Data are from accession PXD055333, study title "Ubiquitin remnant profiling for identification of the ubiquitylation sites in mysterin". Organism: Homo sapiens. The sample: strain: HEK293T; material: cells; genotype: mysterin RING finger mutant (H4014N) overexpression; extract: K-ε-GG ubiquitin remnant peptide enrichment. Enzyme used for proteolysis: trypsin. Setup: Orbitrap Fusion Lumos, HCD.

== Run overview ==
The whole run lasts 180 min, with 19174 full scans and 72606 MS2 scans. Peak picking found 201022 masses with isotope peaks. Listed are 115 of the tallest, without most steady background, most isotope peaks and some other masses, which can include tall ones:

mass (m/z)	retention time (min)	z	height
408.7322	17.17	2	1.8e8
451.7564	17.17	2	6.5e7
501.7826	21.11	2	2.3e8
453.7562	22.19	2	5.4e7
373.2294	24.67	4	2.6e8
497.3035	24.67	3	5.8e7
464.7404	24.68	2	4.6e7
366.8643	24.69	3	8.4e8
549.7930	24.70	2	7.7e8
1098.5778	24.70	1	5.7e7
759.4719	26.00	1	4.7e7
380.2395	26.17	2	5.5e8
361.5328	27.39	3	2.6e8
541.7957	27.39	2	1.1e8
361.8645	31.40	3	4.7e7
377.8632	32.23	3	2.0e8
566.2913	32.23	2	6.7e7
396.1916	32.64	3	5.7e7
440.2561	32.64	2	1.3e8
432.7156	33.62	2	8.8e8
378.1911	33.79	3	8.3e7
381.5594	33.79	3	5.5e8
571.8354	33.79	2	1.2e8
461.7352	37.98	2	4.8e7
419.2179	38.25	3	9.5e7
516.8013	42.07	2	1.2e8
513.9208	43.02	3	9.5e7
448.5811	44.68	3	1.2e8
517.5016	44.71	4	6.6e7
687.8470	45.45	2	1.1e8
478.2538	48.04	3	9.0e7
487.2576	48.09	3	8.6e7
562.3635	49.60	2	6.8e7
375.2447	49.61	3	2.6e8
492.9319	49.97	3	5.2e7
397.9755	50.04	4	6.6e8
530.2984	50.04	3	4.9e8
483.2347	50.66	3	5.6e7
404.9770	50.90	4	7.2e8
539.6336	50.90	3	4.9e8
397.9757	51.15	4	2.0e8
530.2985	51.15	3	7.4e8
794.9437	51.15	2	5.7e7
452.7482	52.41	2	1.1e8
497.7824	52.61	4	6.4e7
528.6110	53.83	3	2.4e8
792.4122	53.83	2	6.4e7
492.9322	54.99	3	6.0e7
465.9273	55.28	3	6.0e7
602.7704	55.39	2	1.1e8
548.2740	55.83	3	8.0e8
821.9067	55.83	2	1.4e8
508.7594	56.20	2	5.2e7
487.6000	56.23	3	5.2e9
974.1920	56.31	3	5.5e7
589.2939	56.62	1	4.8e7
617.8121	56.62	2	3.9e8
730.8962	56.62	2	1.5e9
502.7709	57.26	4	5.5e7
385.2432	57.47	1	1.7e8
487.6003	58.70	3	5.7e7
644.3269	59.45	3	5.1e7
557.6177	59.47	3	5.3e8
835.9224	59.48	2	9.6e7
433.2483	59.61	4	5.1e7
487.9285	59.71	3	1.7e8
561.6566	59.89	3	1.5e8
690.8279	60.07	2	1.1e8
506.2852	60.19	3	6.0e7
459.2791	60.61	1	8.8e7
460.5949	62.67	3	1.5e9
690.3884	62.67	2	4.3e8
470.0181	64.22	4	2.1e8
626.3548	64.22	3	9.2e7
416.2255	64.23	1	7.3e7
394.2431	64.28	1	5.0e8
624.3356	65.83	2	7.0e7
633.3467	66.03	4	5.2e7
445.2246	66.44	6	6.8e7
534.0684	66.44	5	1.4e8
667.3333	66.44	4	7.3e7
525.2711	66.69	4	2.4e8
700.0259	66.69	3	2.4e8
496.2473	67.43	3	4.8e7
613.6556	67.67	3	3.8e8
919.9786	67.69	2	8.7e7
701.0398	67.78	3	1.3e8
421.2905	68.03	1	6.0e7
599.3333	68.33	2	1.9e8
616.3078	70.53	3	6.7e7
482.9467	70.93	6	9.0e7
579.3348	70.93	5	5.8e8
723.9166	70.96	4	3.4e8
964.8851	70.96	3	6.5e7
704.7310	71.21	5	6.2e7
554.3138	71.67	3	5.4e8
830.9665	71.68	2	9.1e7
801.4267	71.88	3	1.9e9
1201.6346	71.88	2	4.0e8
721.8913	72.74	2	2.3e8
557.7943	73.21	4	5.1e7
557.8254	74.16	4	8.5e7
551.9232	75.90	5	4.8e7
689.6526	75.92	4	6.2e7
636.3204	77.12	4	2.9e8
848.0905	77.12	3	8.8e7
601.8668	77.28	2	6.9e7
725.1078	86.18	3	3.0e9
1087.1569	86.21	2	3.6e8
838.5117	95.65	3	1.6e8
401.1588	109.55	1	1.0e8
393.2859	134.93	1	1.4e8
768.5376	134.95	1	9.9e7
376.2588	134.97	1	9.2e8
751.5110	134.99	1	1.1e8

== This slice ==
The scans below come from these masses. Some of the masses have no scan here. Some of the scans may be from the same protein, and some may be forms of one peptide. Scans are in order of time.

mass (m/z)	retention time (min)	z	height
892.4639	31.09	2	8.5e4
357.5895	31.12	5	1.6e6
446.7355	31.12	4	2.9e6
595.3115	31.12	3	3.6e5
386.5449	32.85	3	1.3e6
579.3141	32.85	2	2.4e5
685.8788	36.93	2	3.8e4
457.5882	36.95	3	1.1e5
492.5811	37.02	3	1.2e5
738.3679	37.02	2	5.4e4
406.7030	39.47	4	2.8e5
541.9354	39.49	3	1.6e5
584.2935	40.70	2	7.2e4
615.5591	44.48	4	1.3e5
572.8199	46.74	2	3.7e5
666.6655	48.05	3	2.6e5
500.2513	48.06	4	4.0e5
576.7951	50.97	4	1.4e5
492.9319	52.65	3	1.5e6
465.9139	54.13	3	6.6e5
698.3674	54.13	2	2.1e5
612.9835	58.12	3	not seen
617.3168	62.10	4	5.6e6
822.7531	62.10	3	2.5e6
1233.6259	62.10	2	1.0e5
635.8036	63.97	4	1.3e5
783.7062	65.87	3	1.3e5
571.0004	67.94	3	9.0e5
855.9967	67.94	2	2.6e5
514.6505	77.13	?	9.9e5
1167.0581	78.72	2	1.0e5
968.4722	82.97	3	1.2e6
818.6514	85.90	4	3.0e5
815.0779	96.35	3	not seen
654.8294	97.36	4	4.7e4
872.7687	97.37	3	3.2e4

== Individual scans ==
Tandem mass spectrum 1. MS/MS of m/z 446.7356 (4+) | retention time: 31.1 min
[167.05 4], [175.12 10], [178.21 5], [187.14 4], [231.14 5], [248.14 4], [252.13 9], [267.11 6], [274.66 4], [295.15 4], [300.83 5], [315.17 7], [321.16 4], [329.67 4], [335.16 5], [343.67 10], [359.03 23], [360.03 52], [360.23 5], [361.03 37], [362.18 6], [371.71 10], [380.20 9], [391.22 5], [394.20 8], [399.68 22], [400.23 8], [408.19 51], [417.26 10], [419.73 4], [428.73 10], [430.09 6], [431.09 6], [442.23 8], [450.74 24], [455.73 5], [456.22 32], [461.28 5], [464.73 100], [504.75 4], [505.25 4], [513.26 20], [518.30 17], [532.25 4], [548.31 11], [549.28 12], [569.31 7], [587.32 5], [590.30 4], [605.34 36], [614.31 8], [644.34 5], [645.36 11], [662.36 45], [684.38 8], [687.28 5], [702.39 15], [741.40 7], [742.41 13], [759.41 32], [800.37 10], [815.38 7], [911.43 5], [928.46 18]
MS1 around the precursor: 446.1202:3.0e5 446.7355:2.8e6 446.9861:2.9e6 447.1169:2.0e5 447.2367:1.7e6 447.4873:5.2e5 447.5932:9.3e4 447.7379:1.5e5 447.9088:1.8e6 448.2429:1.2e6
Explained peaks:
y1: 175.12
internal PPG: 252.13
internal HE: 267.11
b3: 315.17
b6-NH3²⁺: 335.16
b6²⁺: 343.67
b7-NH3²⁺: 399.68
y2-NH3: 400.23
b7²⁺: 408.19
y2: 417.26
y7-H2O²⁺: 419.73
y7²⁺: 428.73
b8-H2O²⁺: 455.73
b8-NH3²⁺: 456.22
b8²⁺: 464.73
b9-NH3²⁺: 504.75
b9-NH3²⁺+i: 505.25
b9²⁺: 513.26
y3: 518.30
b5-NH3: 532.25
b5: 549.28
y4-H2O: 587.32
b11²⁺: 590.30
y4: 605.34
internal PHHEL: 614.31
y5-H2O: 644.34
y5: 662.36
y6-H2O: 741.40
y6: 759.41
b7: 815.38
b8-NH3: 911.43
b8: 928.46
Likeliest peptide: KGEPHHELPPGSTK[+114.0429]R
Chance of being right: 0.99
Protein: Cellular tumor antigen p53 (TP53, P04637)

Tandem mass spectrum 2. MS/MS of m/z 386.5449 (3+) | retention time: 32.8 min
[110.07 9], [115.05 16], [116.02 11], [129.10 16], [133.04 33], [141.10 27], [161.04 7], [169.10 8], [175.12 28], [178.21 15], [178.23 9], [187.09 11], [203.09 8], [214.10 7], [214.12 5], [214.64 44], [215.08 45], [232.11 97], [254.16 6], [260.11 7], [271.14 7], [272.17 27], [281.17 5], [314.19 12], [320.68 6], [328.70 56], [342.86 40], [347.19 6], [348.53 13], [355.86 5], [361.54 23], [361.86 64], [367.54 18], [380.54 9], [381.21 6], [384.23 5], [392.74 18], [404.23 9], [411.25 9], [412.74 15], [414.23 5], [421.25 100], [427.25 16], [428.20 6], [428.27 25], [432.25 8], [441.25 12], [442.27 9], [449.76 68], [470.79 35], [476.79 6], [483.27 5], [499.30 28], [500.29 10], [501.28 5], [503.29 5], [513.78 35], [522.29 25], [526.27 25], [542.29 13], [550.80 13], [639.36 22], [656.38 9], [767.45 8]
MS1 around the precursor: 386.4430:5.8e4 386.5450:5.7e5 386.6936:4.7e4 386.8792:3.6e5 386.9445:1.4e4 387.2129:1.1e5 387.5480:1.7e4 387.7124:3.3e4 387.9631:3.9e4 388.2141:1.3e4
Explained peaks:
a1: 133.04
y1: 175.12
y3²⁺: 214.64
a2: 232.11
y2-H2O: 254.16
b2: 260.11
y2: 272.17
y5²⁺: 328.70
parent-H2O³⁺: 380.54
y3-NH3: 411.25
y3: 428.27
y6-NH3²⁺: 441.25
y6²⁺: 449.76
y7²⁺: 499.30
y4-NH3: 526.27
y5-NH3: 639.36
y5: 656.38
Likeliest peptide: C[+57.0215]VK[+114.0429]LDRPR
Chance of being right: 0.99
Protein: cAMP-dependent protein kinase type I-alpha regulatory subunit (PRKAR1A, P10644) (or a close relative)

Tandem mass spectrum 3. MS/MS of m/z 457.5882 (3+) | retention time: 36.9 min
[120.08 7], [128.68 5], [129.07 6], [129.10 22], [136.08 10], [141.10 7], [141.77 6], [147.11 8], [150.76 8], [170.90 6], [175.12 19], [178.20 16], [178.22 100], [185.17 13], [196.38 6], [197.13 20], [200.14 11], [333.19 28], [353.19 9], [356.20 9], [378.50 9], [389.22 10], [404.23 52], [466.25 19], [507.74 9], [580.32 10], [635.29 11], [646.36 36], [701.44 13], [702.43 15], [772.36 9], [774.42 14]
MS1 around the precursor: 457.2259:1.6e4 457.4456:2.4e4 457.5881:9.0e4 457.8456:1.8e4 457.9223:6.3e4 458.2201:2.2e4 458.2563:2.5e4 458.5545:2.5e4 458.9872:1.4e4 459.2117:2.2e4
Explained peaks:
y1: 175.12
y3: 333.19
y4: 404.23
y5: 646.36
y6: 774.42
Likeliest peptide: QIQNLQK[+114.0429]AGTR
Chance of being right: 0.99
Protein: cAMP-dependent protein kinase type I-alpha regulatory subunit (PRKAR1A, P10644)

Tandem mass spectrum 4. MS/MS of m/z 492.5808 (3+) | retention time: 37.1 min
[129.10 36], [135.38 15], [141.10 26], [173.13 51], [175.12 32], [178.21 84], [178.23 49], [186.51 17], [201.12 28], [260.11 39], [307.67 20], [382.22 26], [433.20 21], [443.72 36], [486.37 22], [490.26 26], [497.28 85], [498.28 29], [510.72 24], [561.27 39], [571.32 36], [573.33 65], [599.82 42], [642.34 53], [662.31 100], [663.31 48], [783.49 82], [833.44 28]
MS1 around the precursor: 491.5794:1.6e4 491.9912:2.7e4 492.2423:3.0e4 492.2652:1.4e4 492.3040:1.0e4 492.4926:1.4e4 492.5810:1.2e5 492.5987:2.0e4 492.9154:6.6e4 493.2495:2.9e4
Explained peaks:
y1: 175.12
b2: 260.11
y3: 433.20
y6-H2O²⁺: 443.72
y4: 561.27
y9-H2O²⁺: 599.82
y5: 662.31
Likeliest peptide: MQQLAK[+114.0429]TQEER
Chance of being right: 0.99
Protein: Heat shock protein 75 kDa, mitochondrial (TRAP1, Q12931)

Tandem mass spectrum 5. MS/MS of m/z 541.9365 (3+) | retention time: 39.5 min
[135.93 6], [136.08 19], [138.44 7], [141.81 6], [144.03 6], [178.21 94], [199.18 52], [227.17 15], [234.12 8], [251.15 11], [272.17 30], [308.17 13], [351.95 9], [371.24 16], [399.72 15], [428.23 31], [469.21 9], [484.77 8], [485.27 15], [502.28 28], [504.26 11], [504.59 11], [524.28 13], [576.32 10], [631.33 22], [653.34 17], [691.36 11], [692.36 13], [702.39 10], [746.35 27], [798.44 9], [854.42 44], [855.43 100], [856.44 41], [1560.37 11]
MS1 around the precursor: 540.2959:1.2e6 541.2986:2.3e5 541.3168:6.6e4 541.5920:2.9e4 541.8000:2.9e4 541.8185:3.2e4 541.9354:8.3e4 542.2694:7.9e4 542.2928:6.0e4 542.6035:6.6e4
Explained peaks:
y2: 272.17
b3: 308.17
y3: 371.24
y4: 502.28
y5: 631.33
y6: 746.35
Likeliest peptide: LGHAEQK[+114.0429]DEMVPR
Chance of being right: 0.99
Protein: Protein RCC2 (RCC2, Q9P258)

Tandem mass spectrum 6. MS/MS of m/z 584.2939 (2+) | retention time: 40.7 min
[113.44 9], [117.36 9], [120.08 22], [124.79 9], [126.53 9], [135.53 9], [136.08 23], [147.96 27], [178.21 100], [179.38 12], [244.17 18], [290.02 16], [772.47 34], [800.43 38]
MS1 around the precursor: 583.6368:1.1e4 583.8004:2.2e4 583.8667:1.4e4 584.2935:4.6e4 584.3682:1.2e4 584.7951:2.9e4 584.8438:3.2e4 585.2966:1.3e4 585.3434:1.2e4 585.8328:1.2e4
Explained peaks:
F immonium: 120.08
Y immonium: 136.08
y2: 244.17
y7: 800.43
Likeliest peptide: YGFGEAGK[+114.0429]PK
Chance of being right: 0.60
Protein: Peptidyl-prolyl cis-trans isomerase FKBP5 (FKBP5, Q13451), if the peptide is right

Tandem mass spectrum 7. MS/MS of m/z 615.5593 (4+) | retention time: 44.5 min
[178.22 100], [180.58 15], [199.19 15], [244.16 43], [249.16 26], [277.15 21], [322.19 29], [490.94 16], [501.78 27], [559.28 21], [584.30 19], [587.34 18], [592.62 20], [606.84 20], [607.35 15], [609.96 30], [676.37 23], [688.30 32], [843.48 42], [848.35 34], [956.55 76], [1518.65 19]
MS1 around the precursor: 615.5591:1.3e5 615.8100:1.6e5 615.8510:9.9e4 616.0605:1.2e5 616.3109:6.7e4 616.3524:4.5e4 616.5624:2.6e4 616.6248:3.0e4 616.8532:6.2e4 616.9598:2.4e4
Explained peaks:
y2: 244.16
b3: 322.19
y5: 559.28
b11²⁺: 676.37
y6: 688.30
y7: 848.35
Likeliest peptide: LAHPNKPK[+114.0429]DHVFLC[+57.0215]EGEEPK
Chance of being right: 0.45
Close rivals: LAHPNK[+114.0429]PKDHVFLC[+57.0215]EGEEPK (0.45)
These differ only in where the modification sits.
Protein: Jupiter microtubule associated homolog 2 (JPT2, Q9H910)

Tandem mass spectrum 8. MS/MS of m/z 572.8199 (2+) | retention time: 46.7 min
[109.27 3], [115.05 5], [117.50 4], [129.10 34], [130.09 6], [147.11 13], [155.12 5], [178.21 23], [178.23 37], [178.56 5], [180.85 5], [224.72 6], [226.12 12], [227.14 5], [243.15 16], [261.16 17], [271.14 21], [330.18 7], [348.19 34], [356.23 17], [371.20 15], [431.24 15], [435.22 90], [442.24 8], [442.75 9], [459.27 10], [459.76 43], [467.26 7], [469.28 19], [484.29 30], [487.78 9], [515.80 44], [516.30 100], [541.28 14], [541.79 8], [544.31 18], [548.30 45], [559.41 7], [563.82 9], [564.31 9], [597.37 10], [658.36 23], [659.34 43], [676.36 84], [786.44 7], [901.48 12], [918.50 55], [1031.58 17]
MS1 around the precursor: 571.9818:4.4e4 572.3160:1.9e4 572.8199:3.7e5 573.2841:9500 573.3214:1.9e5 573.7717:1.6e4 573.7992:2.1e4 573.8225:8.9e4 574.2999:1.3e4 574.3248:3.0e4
Explained peaks:
y1-H2O: 129.10
y1-NH3: 130.09
y1: 147.11
b2: 227.14
y2-H2O: 243.15
y2: 261.16
y3-H2O: 330.18
y3: 348.19
internal LK[+114.0429]: 356.23
internal K[+114.0429]Q: 371.20
y4: 435.22
b7²⁺: 442.75
y7²⁺: 459.76
b3: 469.28
internal LK[+114.0429]Q: 484.29
y8²⁺: 516.30
y5: 548.30
parent-H2O²⁺: 563.82
parent-NH3²⁺: 564.31
y6-H2O: 658.36
y6-NH3: 659.34
y6: 676.36
y7-NH3: 901.48
y7: 918.50
y8: 1031.58
Likeliest peptide: [+42.0106]-ALK[+114.0429]QISSNK
Chance of being right: 0.99
Protein: S-formylglutathione hydrolase (ESD, P10768)

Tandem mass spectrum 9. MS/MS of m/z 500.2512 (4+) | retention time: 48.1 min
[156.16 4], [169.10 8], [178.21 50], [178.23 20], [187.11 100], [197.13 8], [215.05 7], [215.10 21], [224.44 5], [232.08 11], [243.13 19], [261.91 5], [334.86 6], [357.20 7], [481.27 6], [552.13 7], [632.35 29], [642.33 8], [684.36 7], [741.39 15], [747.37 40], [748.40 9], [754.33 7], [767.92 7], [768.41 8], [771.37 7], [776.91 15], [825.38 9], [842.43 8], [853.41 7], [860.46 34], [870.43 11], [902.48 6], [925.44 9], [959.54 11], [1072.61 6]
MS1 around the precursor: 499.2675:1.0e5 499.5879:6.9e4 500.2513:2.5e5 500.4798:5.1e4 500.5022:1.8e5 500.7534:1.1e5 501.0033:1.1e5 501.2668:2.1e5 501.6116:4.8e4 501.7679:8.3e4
Explained peaks:
a2: 187.11
b2: 215.10
internal AC[+57.0215]: 232.08
y4: 632.35
y5: 747.37
y12²⁺: 748.40
y13-NH3²⁺: 768.41
y13²⁺: 776.91
y6: 860.46
y7: 959.54
y8: 1072.61
Likeliest peptide: DVAC[+57.0215]GANHTLVLDSQK[+114.0429]R
Chance of being right: 0.99
Protein: Protein RCC2 (RCC2, Q9P258)

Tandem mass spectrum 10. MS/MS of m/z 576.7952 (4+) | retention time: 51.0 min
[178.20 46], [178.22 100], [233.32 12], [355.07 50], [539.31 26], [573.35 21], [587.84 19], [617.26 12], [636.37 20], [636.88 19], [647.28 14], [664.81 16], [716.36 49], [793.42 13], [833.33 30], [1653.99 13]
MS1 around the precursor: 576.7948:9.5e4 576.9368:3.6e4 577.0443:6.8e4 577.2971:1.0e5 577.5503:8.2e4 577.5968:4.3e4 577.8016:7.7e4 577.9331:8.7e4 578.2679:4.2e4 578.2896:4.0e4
Explained peaks:
y9²⁺: 539.31
y4: 573.35
y10²⁺: 587.84
y11²⁺: 636.37
b7: 833.33
Likeliest peptide: TDSREDEISPPPPNPVVK[+114.0429]GR
Chance of being right: 0.90
Protein: cAMP-dependent protein kinase type I-alpha regulatory subunit (PRKAR1A, P10644)

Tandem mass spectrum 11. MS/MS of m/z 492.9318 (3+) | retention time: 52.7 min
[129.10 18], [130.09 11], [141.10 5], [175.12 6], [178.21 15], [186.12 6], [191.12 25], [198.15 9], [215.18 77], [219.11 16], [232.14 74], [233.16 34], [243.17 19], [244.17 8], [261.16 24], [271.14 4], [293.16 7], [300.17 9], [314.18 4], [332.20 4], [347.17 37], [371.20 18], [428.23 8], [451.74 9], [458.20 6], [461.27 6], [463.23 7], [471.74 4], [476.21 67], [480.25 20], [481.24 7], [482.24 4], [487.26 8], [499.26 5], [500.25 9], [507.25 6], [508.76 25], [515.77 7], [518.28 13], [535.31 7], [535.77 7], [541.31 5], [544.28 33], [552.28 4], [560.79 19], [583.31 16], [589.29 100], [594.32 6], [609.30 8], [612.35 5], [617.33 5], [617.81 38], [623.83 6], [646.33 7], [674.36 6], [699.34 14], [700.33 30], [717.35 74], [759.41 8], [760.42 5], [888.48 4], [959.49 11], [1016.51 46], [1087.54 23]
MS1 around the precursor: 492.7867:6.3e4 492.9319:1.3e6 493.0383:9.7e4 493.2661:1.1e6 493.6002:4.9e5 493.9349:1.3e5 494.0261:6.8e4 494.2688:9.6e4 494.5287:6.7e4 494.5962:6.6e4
Explained peaks: no ion series assigned
Likeliest peptide: not identified

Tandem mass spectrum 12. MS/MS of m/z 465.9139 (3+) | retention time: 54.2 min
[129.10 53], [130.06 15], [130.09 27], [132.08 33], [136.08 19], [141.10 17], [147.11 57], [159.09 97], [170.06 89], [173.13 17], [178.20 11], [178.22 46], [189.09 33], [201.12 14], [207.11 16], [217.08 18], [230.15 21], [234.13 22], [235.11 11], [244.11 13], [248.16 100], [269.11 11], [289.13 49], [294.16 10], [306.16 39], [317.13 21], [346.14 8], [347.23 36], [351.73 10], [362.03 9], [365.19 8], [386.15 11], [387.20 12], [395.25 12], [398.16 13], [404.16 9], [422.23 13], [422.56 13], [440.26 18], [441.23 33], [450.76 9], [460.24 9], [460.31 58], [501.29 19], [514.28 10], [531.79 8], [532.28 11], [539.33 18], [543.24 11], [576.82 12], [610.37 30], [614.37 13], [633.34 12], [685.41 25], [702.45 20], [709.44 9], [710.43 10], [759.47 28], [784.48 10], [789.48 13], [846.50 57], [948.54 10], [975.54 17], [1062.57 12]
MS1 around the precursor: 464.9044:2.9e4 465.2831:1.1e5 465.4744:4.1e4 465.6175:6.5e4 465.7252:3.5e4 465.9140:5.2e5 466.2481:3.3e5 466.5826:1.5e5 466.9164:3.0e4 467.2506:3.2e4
Explained peaks:
y1-H2O: 129.10
y1-NH3: 130.09
y1: 147.11
W immonium: 159.09
y2-H2O: 230.15
y2: 248.16
a2: 306.16
y3: 347.23
y5²⁺: 351.73
internal SGK[+114.0429]: 387.20
parent-NH3³⁺: 460.24
y4: 460.31
y9²⁺: 531.79
y5: 702.45
y6: 759.47
y7: 846.50
y8: 975.54
Likeliest peptide: WFSESGK[+114.0429]LVTK
Chance of being right: 0.99
Protein: Pachytene checkpoint protein 2 homolog (TRIP13, Q15645)
Likely interfering peptide: KVLC[+57.0215]LAVAVGHVK (3+), giving y4 440.26, b4 501.29, y5 539.33, y6 610.37, b5 614.37, b6 685.41

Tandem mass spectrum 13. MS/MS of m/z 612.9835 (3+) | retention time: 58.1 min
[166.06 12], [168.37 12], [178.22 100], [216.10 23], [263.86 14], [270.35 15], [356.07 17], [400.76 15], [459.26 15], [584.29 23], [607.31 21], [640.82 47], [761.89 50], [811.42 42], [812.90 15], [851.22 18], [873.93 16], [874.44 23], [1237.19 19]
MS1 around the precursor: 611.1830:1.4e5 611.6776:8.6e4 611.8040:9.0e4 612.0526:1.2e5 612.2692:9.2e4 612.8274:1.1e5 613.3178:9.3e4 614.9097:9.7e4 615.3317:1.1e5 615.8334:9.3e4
Explained peaks:
b2: 216.10
y9²⁺: 584.29
parent-NH3³⁺: 607.31
y10²⁺: 640.82
y11²⁺: 761.89
y12²⁺: 811.42
Likeliest peptide: TNVK[+114.0429]LWGIDRDSYR
Chance of being right: 0.90
Protein: cAMP-dependent protein kinase type I-alpha regulatory subunit (PRKAR1A, P10644)

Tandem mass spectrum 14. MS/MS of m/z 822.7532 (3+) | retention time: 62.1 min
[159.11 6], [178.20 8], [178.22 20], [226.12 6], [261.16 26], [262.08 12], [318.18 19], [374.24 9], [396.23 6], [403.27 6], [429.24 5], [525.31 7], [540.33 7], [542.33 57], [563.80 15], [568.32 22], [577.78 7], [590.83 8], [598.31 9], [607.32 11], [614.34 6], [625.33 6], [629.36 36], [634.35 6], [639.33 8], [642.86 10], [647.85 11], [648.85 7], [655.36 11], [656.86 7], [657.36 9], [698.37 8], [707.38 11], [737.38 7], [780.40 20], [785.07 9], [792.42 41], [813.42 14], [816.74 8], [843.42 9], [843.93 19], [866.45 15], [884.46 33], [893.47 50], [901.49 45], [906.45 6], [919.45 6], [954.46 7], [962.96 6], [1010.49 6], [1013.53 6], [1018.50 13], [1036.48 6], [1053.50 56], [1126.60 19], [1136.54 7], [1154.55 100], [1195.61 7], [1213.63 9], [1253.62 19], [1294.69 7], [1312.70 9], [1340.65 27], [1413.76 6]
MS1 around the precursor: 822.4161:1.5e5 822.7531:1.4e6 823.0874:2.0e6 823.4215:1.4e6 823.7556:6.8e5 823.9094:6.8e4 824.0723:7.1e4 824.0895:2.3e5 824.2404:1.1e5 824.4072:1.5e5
Explained peaks:
y2: 261.16
internal TC[+57.0215]: 262.08
b3: 318.18
y3: 374.24
internal PALN: 396.23
internal K[+114.0429]SV: 429.24
y5-NH3: 525.31
a5: 540.33
y5: 542.33
b10²⁺: 563.80
b5: 568.32
y10²⁺: 577.78
b11-H2O²⁺: 598.31
b11²⁺: 607.32
y6: 629.36
b12-H2O²⁺: 647.85
b6: 655.36
b12²⁺: 656.86
b12²⁺+i: 657.36
b13-H2O²⁺: 698.37
b13²⁺: 707.38
y7: 792.42
b8: 813.42
parent-H2O³⁺: 816.74
b9-H2O: 866.45
b9: 884.46
y8: 893.47
y16²⁺: 906.45
b16²⁺: 919.45
b17²⁺: 962.96
y18²⁺: 1018.50
y9-NH3: 1036.48
y9: 1053.50
b10: 1126.60
y10-H2O: 1136.54
y10: 1154.55
b11-H2O: 1195.61
b11: 1213.63
y11: 1253.62
b12-H2O: 1294.69
b12: 1312.70
y12: 1340.65
b13: 1413.76
Likeliest peptide: LGFLHSGTAK[+114.0429]SVTC[+57.0215]TYSPALNK
Chance of being right: 0.99
Protein: Cellular tumor antigen p53 (TP53, P04637)

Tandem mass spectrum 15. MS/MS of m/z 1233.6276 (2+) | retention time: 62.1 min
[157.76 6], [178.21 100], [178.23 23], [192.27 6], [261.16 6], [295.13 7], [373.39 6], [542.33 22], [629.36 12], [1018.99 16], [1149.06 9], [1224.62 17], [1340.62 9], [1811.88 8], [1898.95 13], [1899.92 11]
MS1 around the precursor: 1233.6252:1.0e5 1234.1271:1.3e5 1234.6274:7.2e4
The same neutral mass as scan 14, in a different charge state and at about the same time. Shared peaks include that scan's y2, y5 and y6.
Explained peaks:
y2: 261.16
y5: 542.33
y6: 629.36
parent-H2O²⁺: 1224.62
y16: 1811.88
y17: 1898.95
Likeliest peptide: LGFLHSGTAK[+114.0429]SVTC[+57.0215]TYSPALNK
Chance of being right: 0.60
Protein: Cellular tumor antigen p53 (TP53, P04637), if the peptide is right

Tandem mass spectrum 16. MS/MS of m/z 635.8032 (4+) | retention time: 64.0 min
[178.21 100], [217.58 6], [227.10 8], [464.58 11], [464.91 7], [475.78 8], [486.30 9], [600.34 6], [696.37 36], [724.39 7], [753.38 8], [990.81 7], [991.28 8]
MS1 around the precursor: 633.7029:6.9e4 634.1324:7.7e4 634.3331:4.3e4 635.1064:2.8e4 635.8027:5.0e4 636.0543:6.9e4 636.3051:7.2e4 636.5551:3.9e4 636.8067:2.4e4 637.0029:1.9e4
Explained peaks:
y11³⁺: 464.58
y3: 486.30
y4: 600.34
y11²⁺: 696.37
y12²⁺: 753.38
Likeliest peptide: FVLC[+57.0215]PEC[+57.0215]ENPETDLHVNPK[+114.0429]K
Chance of being right: 0.55
Close rivals: FVLC[+57.0215]PEC[+57.0215]ENPETDLHVNPKK[+114.0429] (0.05)
These differ only in where the modification sits.
Protein: Eukaryotic translation initiation factor 5 (EIF5, P55010), if the peptide is right

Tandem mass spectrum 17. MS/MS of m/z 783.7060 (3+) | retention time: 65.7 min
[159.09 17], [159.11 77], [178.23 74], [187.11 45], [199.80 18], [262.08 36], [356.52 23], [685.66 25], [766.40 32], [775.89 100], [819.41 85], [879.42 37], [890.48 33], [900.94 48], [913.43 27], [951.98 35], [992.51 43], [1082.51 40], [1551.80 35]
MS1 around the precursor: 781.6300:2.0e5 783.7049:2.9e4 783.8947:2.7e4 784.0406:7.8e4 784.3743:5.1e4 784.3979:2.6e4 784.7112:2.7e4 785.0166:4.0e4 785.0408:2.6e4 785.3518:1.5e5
Explained peaks:
a2: 159.11
b2: 187.11
internal TC[+57.0215]: 262.08
y6: 766.40
y12²⁺: 775.89
y13²⁺: 819.41
y14²⁺: 900.94
y7: 913.43
Likeliest peptide: SVTC[+57.0215]TYSPALNK[+114.0429]M[+15.9949]FC[+57.0215]QLAK
Chance of being right: 0.85
Protein: Cellular tumor antigen p53 (TP53, P04637)

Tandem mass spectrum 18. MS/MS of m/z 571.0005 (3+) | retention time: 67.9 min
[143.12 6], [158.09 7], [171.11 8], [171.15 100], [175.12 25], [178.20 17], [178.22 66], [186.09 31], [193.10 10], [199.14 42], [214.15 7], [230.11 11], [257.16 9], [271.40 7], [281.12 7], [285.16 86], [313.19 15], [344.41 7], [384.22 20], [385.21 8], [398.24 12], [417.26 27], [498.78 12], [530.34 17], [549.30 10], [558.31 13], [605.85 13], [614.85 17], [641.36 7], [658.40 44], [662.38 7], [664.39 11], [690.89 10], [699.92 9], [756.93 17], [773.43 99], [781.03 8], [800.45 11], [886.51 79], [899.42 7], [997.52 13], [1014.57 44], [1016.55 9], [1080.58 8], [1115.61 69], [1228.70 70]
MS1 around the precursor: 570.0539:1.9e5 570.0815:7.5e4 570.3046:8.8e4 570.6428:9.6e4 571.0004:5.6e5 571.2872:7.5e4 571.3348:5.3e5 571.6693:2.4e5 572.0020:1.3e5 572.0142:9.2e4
Explained peaks:
internal AV-CO: 143.12
y1-NH3: 158.09
internal AV: 171.11
a2: 171.15
y1: 175.12
internal NA: 186.09
b2: 199.14
internal TQ: 230.11
y3-NH3²⁺: 257.16
internal VNA: 285.16
b3: 313.19
b4: 384.22
internal NAVL: 398.24
y2: 417.26
y7-H2O²⁺: 498.78
y3: 530.34
y8-H2O²⁺: 549.30
y8²⁺: 558.31
y9-H2O²⁺: 605.85
y9²⁺: 614.85
y4: 658.40
y10²⁺: 664.39
y12²⁺: 756.93
y5: 773.43
y6: 886.51
y7: 1014.57
y8: 1115.61
y9: 1228.70
Likeliest peptide: VVNAVLTQIDQIK[+114.0429]R
Chance of being right: 0.99
Protein: Pachytene checkpoint protein 2 homolog (TRIP13, Q15645)

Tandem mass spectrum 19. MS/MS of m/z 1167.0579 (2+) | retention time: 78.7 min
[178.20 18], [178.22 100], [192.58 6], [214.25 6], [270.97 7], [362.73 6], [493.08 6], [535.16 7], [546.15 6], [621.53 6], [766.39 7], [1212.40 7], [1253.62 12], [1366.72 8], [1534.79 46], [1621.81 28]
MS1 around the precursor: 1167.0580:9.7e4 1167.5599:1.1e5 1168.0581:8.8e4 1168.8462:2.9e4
Explained peaks:
y6: 766.39
y9: 1253.62
y10: 1366.72
y12: 1534.79
y13: 1621.81
Likeliest peptide: SVTC[+57.0215]TYSPALNK[+114.0429]MFC[+57.0215]QLAK
Chance of being right: 0.90
Protein: Cellular tumor antigen p53 (TP53, P04637)

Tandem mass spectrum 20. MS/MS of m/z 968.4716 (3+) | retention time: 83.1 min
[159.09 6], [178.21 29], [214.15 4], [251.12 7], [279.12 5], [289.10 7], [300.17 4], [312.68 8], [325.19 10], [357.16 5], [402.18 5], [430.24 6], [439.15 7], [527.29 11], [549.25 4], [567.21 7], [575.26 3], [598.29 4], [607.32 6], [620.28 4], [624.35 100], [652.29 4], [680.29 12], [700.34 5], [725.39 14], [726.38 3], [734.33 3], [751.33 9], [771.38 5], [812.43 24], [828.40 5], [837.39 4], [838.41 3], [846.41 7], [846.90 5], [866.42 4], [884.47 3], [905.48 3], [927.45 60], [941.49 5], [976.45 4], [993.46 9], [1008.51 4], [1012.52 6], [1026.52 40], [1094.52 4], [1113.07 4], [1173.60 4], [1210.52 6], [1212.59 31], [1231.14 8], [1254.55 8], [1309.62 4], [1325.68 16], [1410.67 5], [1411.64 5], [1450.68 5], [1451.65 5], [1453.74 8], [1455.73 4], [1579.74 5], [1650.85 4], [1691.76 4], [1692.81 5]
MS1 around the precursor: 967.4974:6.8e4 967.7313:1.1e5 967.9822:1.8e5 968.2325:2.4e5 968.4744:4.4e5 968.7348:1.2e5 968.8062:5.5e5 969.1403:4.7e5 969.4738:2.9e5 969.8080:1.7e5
Explained peaks:
W immonium: 159.09
a2: 251.12
b2: 279.12
internal C[+57.0215]Q: 289.10
internal LW: 300.17
y6²⁺: 312.68
internal PVQ: 325.19
internal C[+57.0215]PV: 357.16
internal C[+57.0215]QL: 402.18
y4: 430.24
b3: 439.15
y5: 527.29
internal FC[+57.0215]QL: 549.25
b4: 567.21
internal AK[+114.0429]TC[+57.0215]: 575.26
y11-NH3²⁺: 598.29
y6-NH3: 607.32
y6: 624.35
a5: 652.29
b5: 680.29
y7: 725.39
b6: 751.33
y8: 812.43
b13²⁺: 846.41
y9: 927.45
b7: 993.46
y10-H2O: 1008.51
y10: 1026.52
b8: 1094.52
y11: 1212.59
b9: 1254.55
y12: 1325.68
b11: 1450.68
y13: 1453.74
Likeliest peptide: MFC[+57.0215]QLAK[+114.0429]TC[+57.0215]PVQLWVDSTPPPGTR
Chance of being right: 0.99
Protein: Cellular tumor antigen p53 (TP53, P04637)

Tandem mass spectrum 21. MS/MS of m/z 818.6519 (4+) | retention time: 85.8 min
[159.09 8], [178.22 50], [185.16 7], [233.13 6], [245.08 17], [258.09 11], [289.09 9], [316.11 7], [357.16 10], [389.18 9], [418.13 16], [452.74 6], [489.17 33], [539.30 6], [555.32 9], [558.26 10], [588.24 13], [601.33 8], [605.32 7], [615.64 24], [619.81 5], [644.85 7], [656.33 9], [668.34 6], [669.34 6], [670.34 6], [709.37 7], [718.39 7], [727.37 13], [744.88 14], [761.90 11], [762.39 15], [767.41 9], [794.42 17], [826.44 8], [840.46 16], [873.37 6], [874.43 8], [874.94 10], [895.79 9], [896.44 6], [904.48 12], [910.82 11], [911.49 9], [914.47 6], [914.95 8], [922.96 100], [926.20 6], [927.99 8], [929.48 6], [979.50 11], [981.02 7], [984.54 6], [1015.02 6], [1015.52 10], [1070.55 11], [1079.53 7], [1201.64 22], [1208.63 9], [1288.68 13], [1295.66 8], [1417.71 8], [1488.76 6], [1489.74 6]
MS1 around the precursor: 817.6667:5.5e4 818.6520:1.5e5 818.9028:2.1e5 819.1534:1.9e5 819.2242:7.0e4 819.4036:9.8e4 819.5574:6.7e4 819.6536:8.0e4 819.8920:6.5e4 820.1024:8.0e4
Explained peaks:
internal DE: 245.08
internal PC[+57.0215]: 258.09
b2: 289.09
internal DEA: 316.11
internal PC[+57.0215]V: 357.16
b3: 418.13
y7²⁺: 452.74
b4: 489.17
y4: 539.30
b9²⁺: 558.26
b5: 588.24
y10²⁺: 601.33
y16³⁺: 615.64
y11²⁺: 644.85
y5: 668.34
y12²⁺: 709.37
y13²⁺: 744.88
y6: 767.41
y14²⁺: 794.42
b8: 873.37
y15²⁺: 874.43
y7: 904.48
y16²⁺: 922.96
y17²⁺: 979.50
y18²⁺: 1015.02
y18²⁺+i: 1015.52
y19-NH3²⁺: 1070.55
y10: 1201.64
y11: 1288.68
y12: 1417.71
y13: 1488.76
Likeliest peptide: [+42.0106]-MDEAVGDLK[+114.0429]QALPC[+57.0215]VAESPTVHVEVHQR
Chance of being right: 0.99
Protein: Pachytene checkpoint protein 2 homolog (TRIP13, Q15645)

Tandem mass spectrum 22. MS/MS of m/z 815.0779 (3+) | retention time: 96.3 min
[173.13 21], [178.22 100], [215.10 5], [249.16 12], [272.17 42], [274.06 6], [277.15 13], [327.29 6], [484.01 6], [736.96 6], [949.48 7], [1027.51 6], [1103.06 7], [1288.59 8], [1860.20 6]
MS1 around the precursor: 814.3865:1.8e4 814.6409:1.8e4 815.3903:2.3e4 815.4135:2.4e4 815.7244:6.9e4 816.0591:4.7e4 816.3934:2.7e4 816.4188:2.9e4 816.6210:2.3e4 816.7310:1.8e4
Explained peaks:
a2: 249.16
y2: 272.17
b2: 277.15
y7: 949.48
y15²⁺: 1027.51
Likeliest peptide: IYLSC[+57.0215]LEELMK[+114.0429]C[+57.0215]QIIYPR
Chance of being right: 0.60
Protein: Pachytene checkpoint protein 2 homolog (TRIP13, Q15645), if the peptide is right

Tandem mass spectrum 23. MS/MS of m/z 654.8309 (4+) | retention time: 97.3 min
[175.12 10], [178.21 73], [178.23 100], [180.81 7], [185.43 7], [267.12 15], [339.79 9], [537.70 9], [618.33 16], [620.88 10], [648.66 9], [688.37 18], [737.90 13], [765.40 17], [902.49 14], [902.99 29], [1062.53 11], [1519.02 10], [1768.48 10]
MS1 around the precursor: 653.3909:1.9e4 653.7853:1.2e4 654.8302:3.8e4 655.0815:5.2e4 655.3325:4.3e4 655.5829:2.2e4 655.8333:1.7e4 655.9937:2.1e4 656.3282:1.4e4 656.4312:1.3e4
Explained peaks:
y1: 175.12
a2: 267.12
y4: 618.33
y11²⁺: 688.37
y12²⁺: 737.90
y14²⁺: 902.49
y8: 1062.53
Likeliest peptide: MYEEFLSK[+114.0429]VSILESLDKWER
Chance of being right: 0.90
Protein: cAMP-dependent protein kinase type I-alpha regulatory subunit (PRKAR1A, P10644)

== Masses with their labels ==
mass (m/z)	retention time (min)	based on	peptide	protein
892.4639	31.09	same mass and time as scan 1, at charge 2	KGEPHHELPPGSTK[+114.0429]R	TP53
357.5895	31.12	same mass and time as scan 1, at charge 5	KGEPHHELPPGSTK[+114.0429]R	TP53
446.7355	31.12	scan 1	KGEPHHELPPGSTK[+114.0429]R	TP53
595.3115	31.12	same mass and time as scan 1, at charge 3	KGEPHHELPPGSTK[+114.0429]R	TP53
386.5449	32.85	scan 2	C[+57.0215]VK[+114.0429]LDRPR	PRKAR1A (or a close relative)
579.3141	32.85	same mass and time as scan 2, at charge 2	C[+57.0215]VK[+114.0429]LDRPR	PRKAR1A (or a close relative)
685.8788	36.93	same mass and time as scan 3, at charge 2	QIQNLQK[+114.0429]AGTR	PRKAR1A
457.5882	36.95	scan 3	QIQNLQK[+114.0429]AGTR	PRKAR1A
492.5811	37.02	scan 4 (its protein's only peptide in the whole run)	MQQLAK[+114.0429]TQEER	TRAP1 (rests on one peptide)
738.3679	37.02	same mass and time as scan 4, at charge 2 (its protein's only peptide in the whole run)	MQQLAK[+114.0429]TQEER	TRAP1 (rests on one peptide)
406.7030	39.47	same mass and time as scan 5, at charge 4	LGHAEQK[+114.0429]DEMVPR	RCC2
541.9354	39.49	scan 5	LGHAEQK[+114.0429]DEMVPR	RCC2
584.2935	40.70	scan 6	YGFGEAGK[+114.0429]PK (uncertain)	FKBP5, if the peptide is right
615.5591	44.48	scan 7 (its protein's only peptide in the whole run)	LAHPNKPK[+114.0429]DHVFLC[+57.0215]EGEEPK (site uncertain)	JPT2 (rests on one peptide)
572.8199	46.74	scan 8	[+42.0106]-ALK[+114.0429]QISSNK	ESD
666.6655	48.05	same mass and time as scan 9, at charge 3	DVAC[+57.0215]GANHTLVLDSQK[+114.0429]R	RCC2
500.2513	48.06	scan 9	DVAC[+57.0215]GANHTLVLDSQK[+114.0429]R	RCC2
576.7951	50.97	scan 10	TDSREDEISPPPPNPVVK[+114.0429]GR	PRKAR1A
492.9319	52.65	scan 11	no label	-
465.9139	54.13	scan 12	WFSESGK[+114.0429]LVTK	TRIP13
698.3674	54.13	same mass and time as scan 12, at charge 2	WFSESGK[+114.0429]LVTK	TRIP13
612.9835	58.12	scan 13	TNVK[+114.0429]LWGIDRDSYR	PRKAR1A
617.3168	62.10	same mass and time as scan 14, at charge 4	LGFLHSGTAK[+114.0429]SVTC[+57.0215]TYSPALNK	TP53
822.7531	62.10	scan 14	LGFLHSGTAK[+114.0429]SVTC[+57.0215]TYSPALNK	TP53
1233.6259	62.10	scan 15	LGFLHSGTAK[+114.0429]SVTC[+57.0215]TYSPALNK (uncertain)	TP53, if the peptide is right
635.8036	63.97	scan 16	FVLC[+57.0215]PEC[+57.0215]ENPETDLHVNPK[+114.0429]K (uncertain)	EIF5, if the peptide is right
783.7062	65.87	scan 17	SVTC[+57.0215]TYSPALNK[+114.0429]M[+15.9949]FC[+57.0215]QLAK	TP53
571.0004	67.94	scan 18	VVNAVLTQIDQIK[+114.0429]R	TRIP13
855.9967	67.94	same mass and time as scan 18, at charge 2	VVNAVLTQIDQIK[+114.0429]R	TRIP13
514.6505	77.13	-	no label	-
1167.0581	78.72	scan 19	SVTC[+57.0215]TYSPALNK[+114.0429]MFC[+57.0215]QLAK	TP53
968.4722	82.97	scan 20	MFC[+57.0215]QLAK[+114.0429]TC[+57.0215]PVQLWVDSTPPPGTR	TP53
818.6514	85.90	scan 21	[+42.0106]-MDEAVGDLK[+114.0429]QALPC[+57.0215]VAESPTVHVEVHQR	TRIP13
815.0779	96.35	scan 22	IYLSC[+57.0215]LEELMK[+114.0429]C[+57.0215]QIIYPR (uncertain)	TRIP13, if the peptide is right
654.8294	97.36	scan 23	MYEEFLSK[+114.0429]VSILESLDKWER	PRKAR1A
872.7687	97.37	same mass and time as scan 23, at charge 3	MYEEFLSK[+114.0429]VSILESLDKWER	PRKAR1A

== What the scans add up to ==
- Scans 1, 14, 17, 19 and 20: 4 peptides of Cellular tumor antigen p53 (TP53, P04637). These scans cover residues 111-156 and 292-306 of its 393 residues. Scan 15 may belong here too.
- Scans 2, 3, 10, 13 and 23: 5 peptides of cAMP-dependent protein kinase type I-alpha regulatory subunit (PRKAR1A, P10644). These scans cover residues 64-94, 219-232, 245-264 and 347-354 of its 381 residues. 1 of the peptides could also come from a close relative.
- Scans 5 and 9: 2 peptides of Protein RCC2 (RCC2, Q9P258). These scans cover residues 334-350 and 362-374 of its 522 residues.
- Scans 12, 18 and 21: 3 peptides of Pachytene checkpoint protein 2 homolog (TRIP13, Q15645). These scans cover residues 1-28, 221-231 and 276-289 of its 432 residues. Scan 22 may belong here too.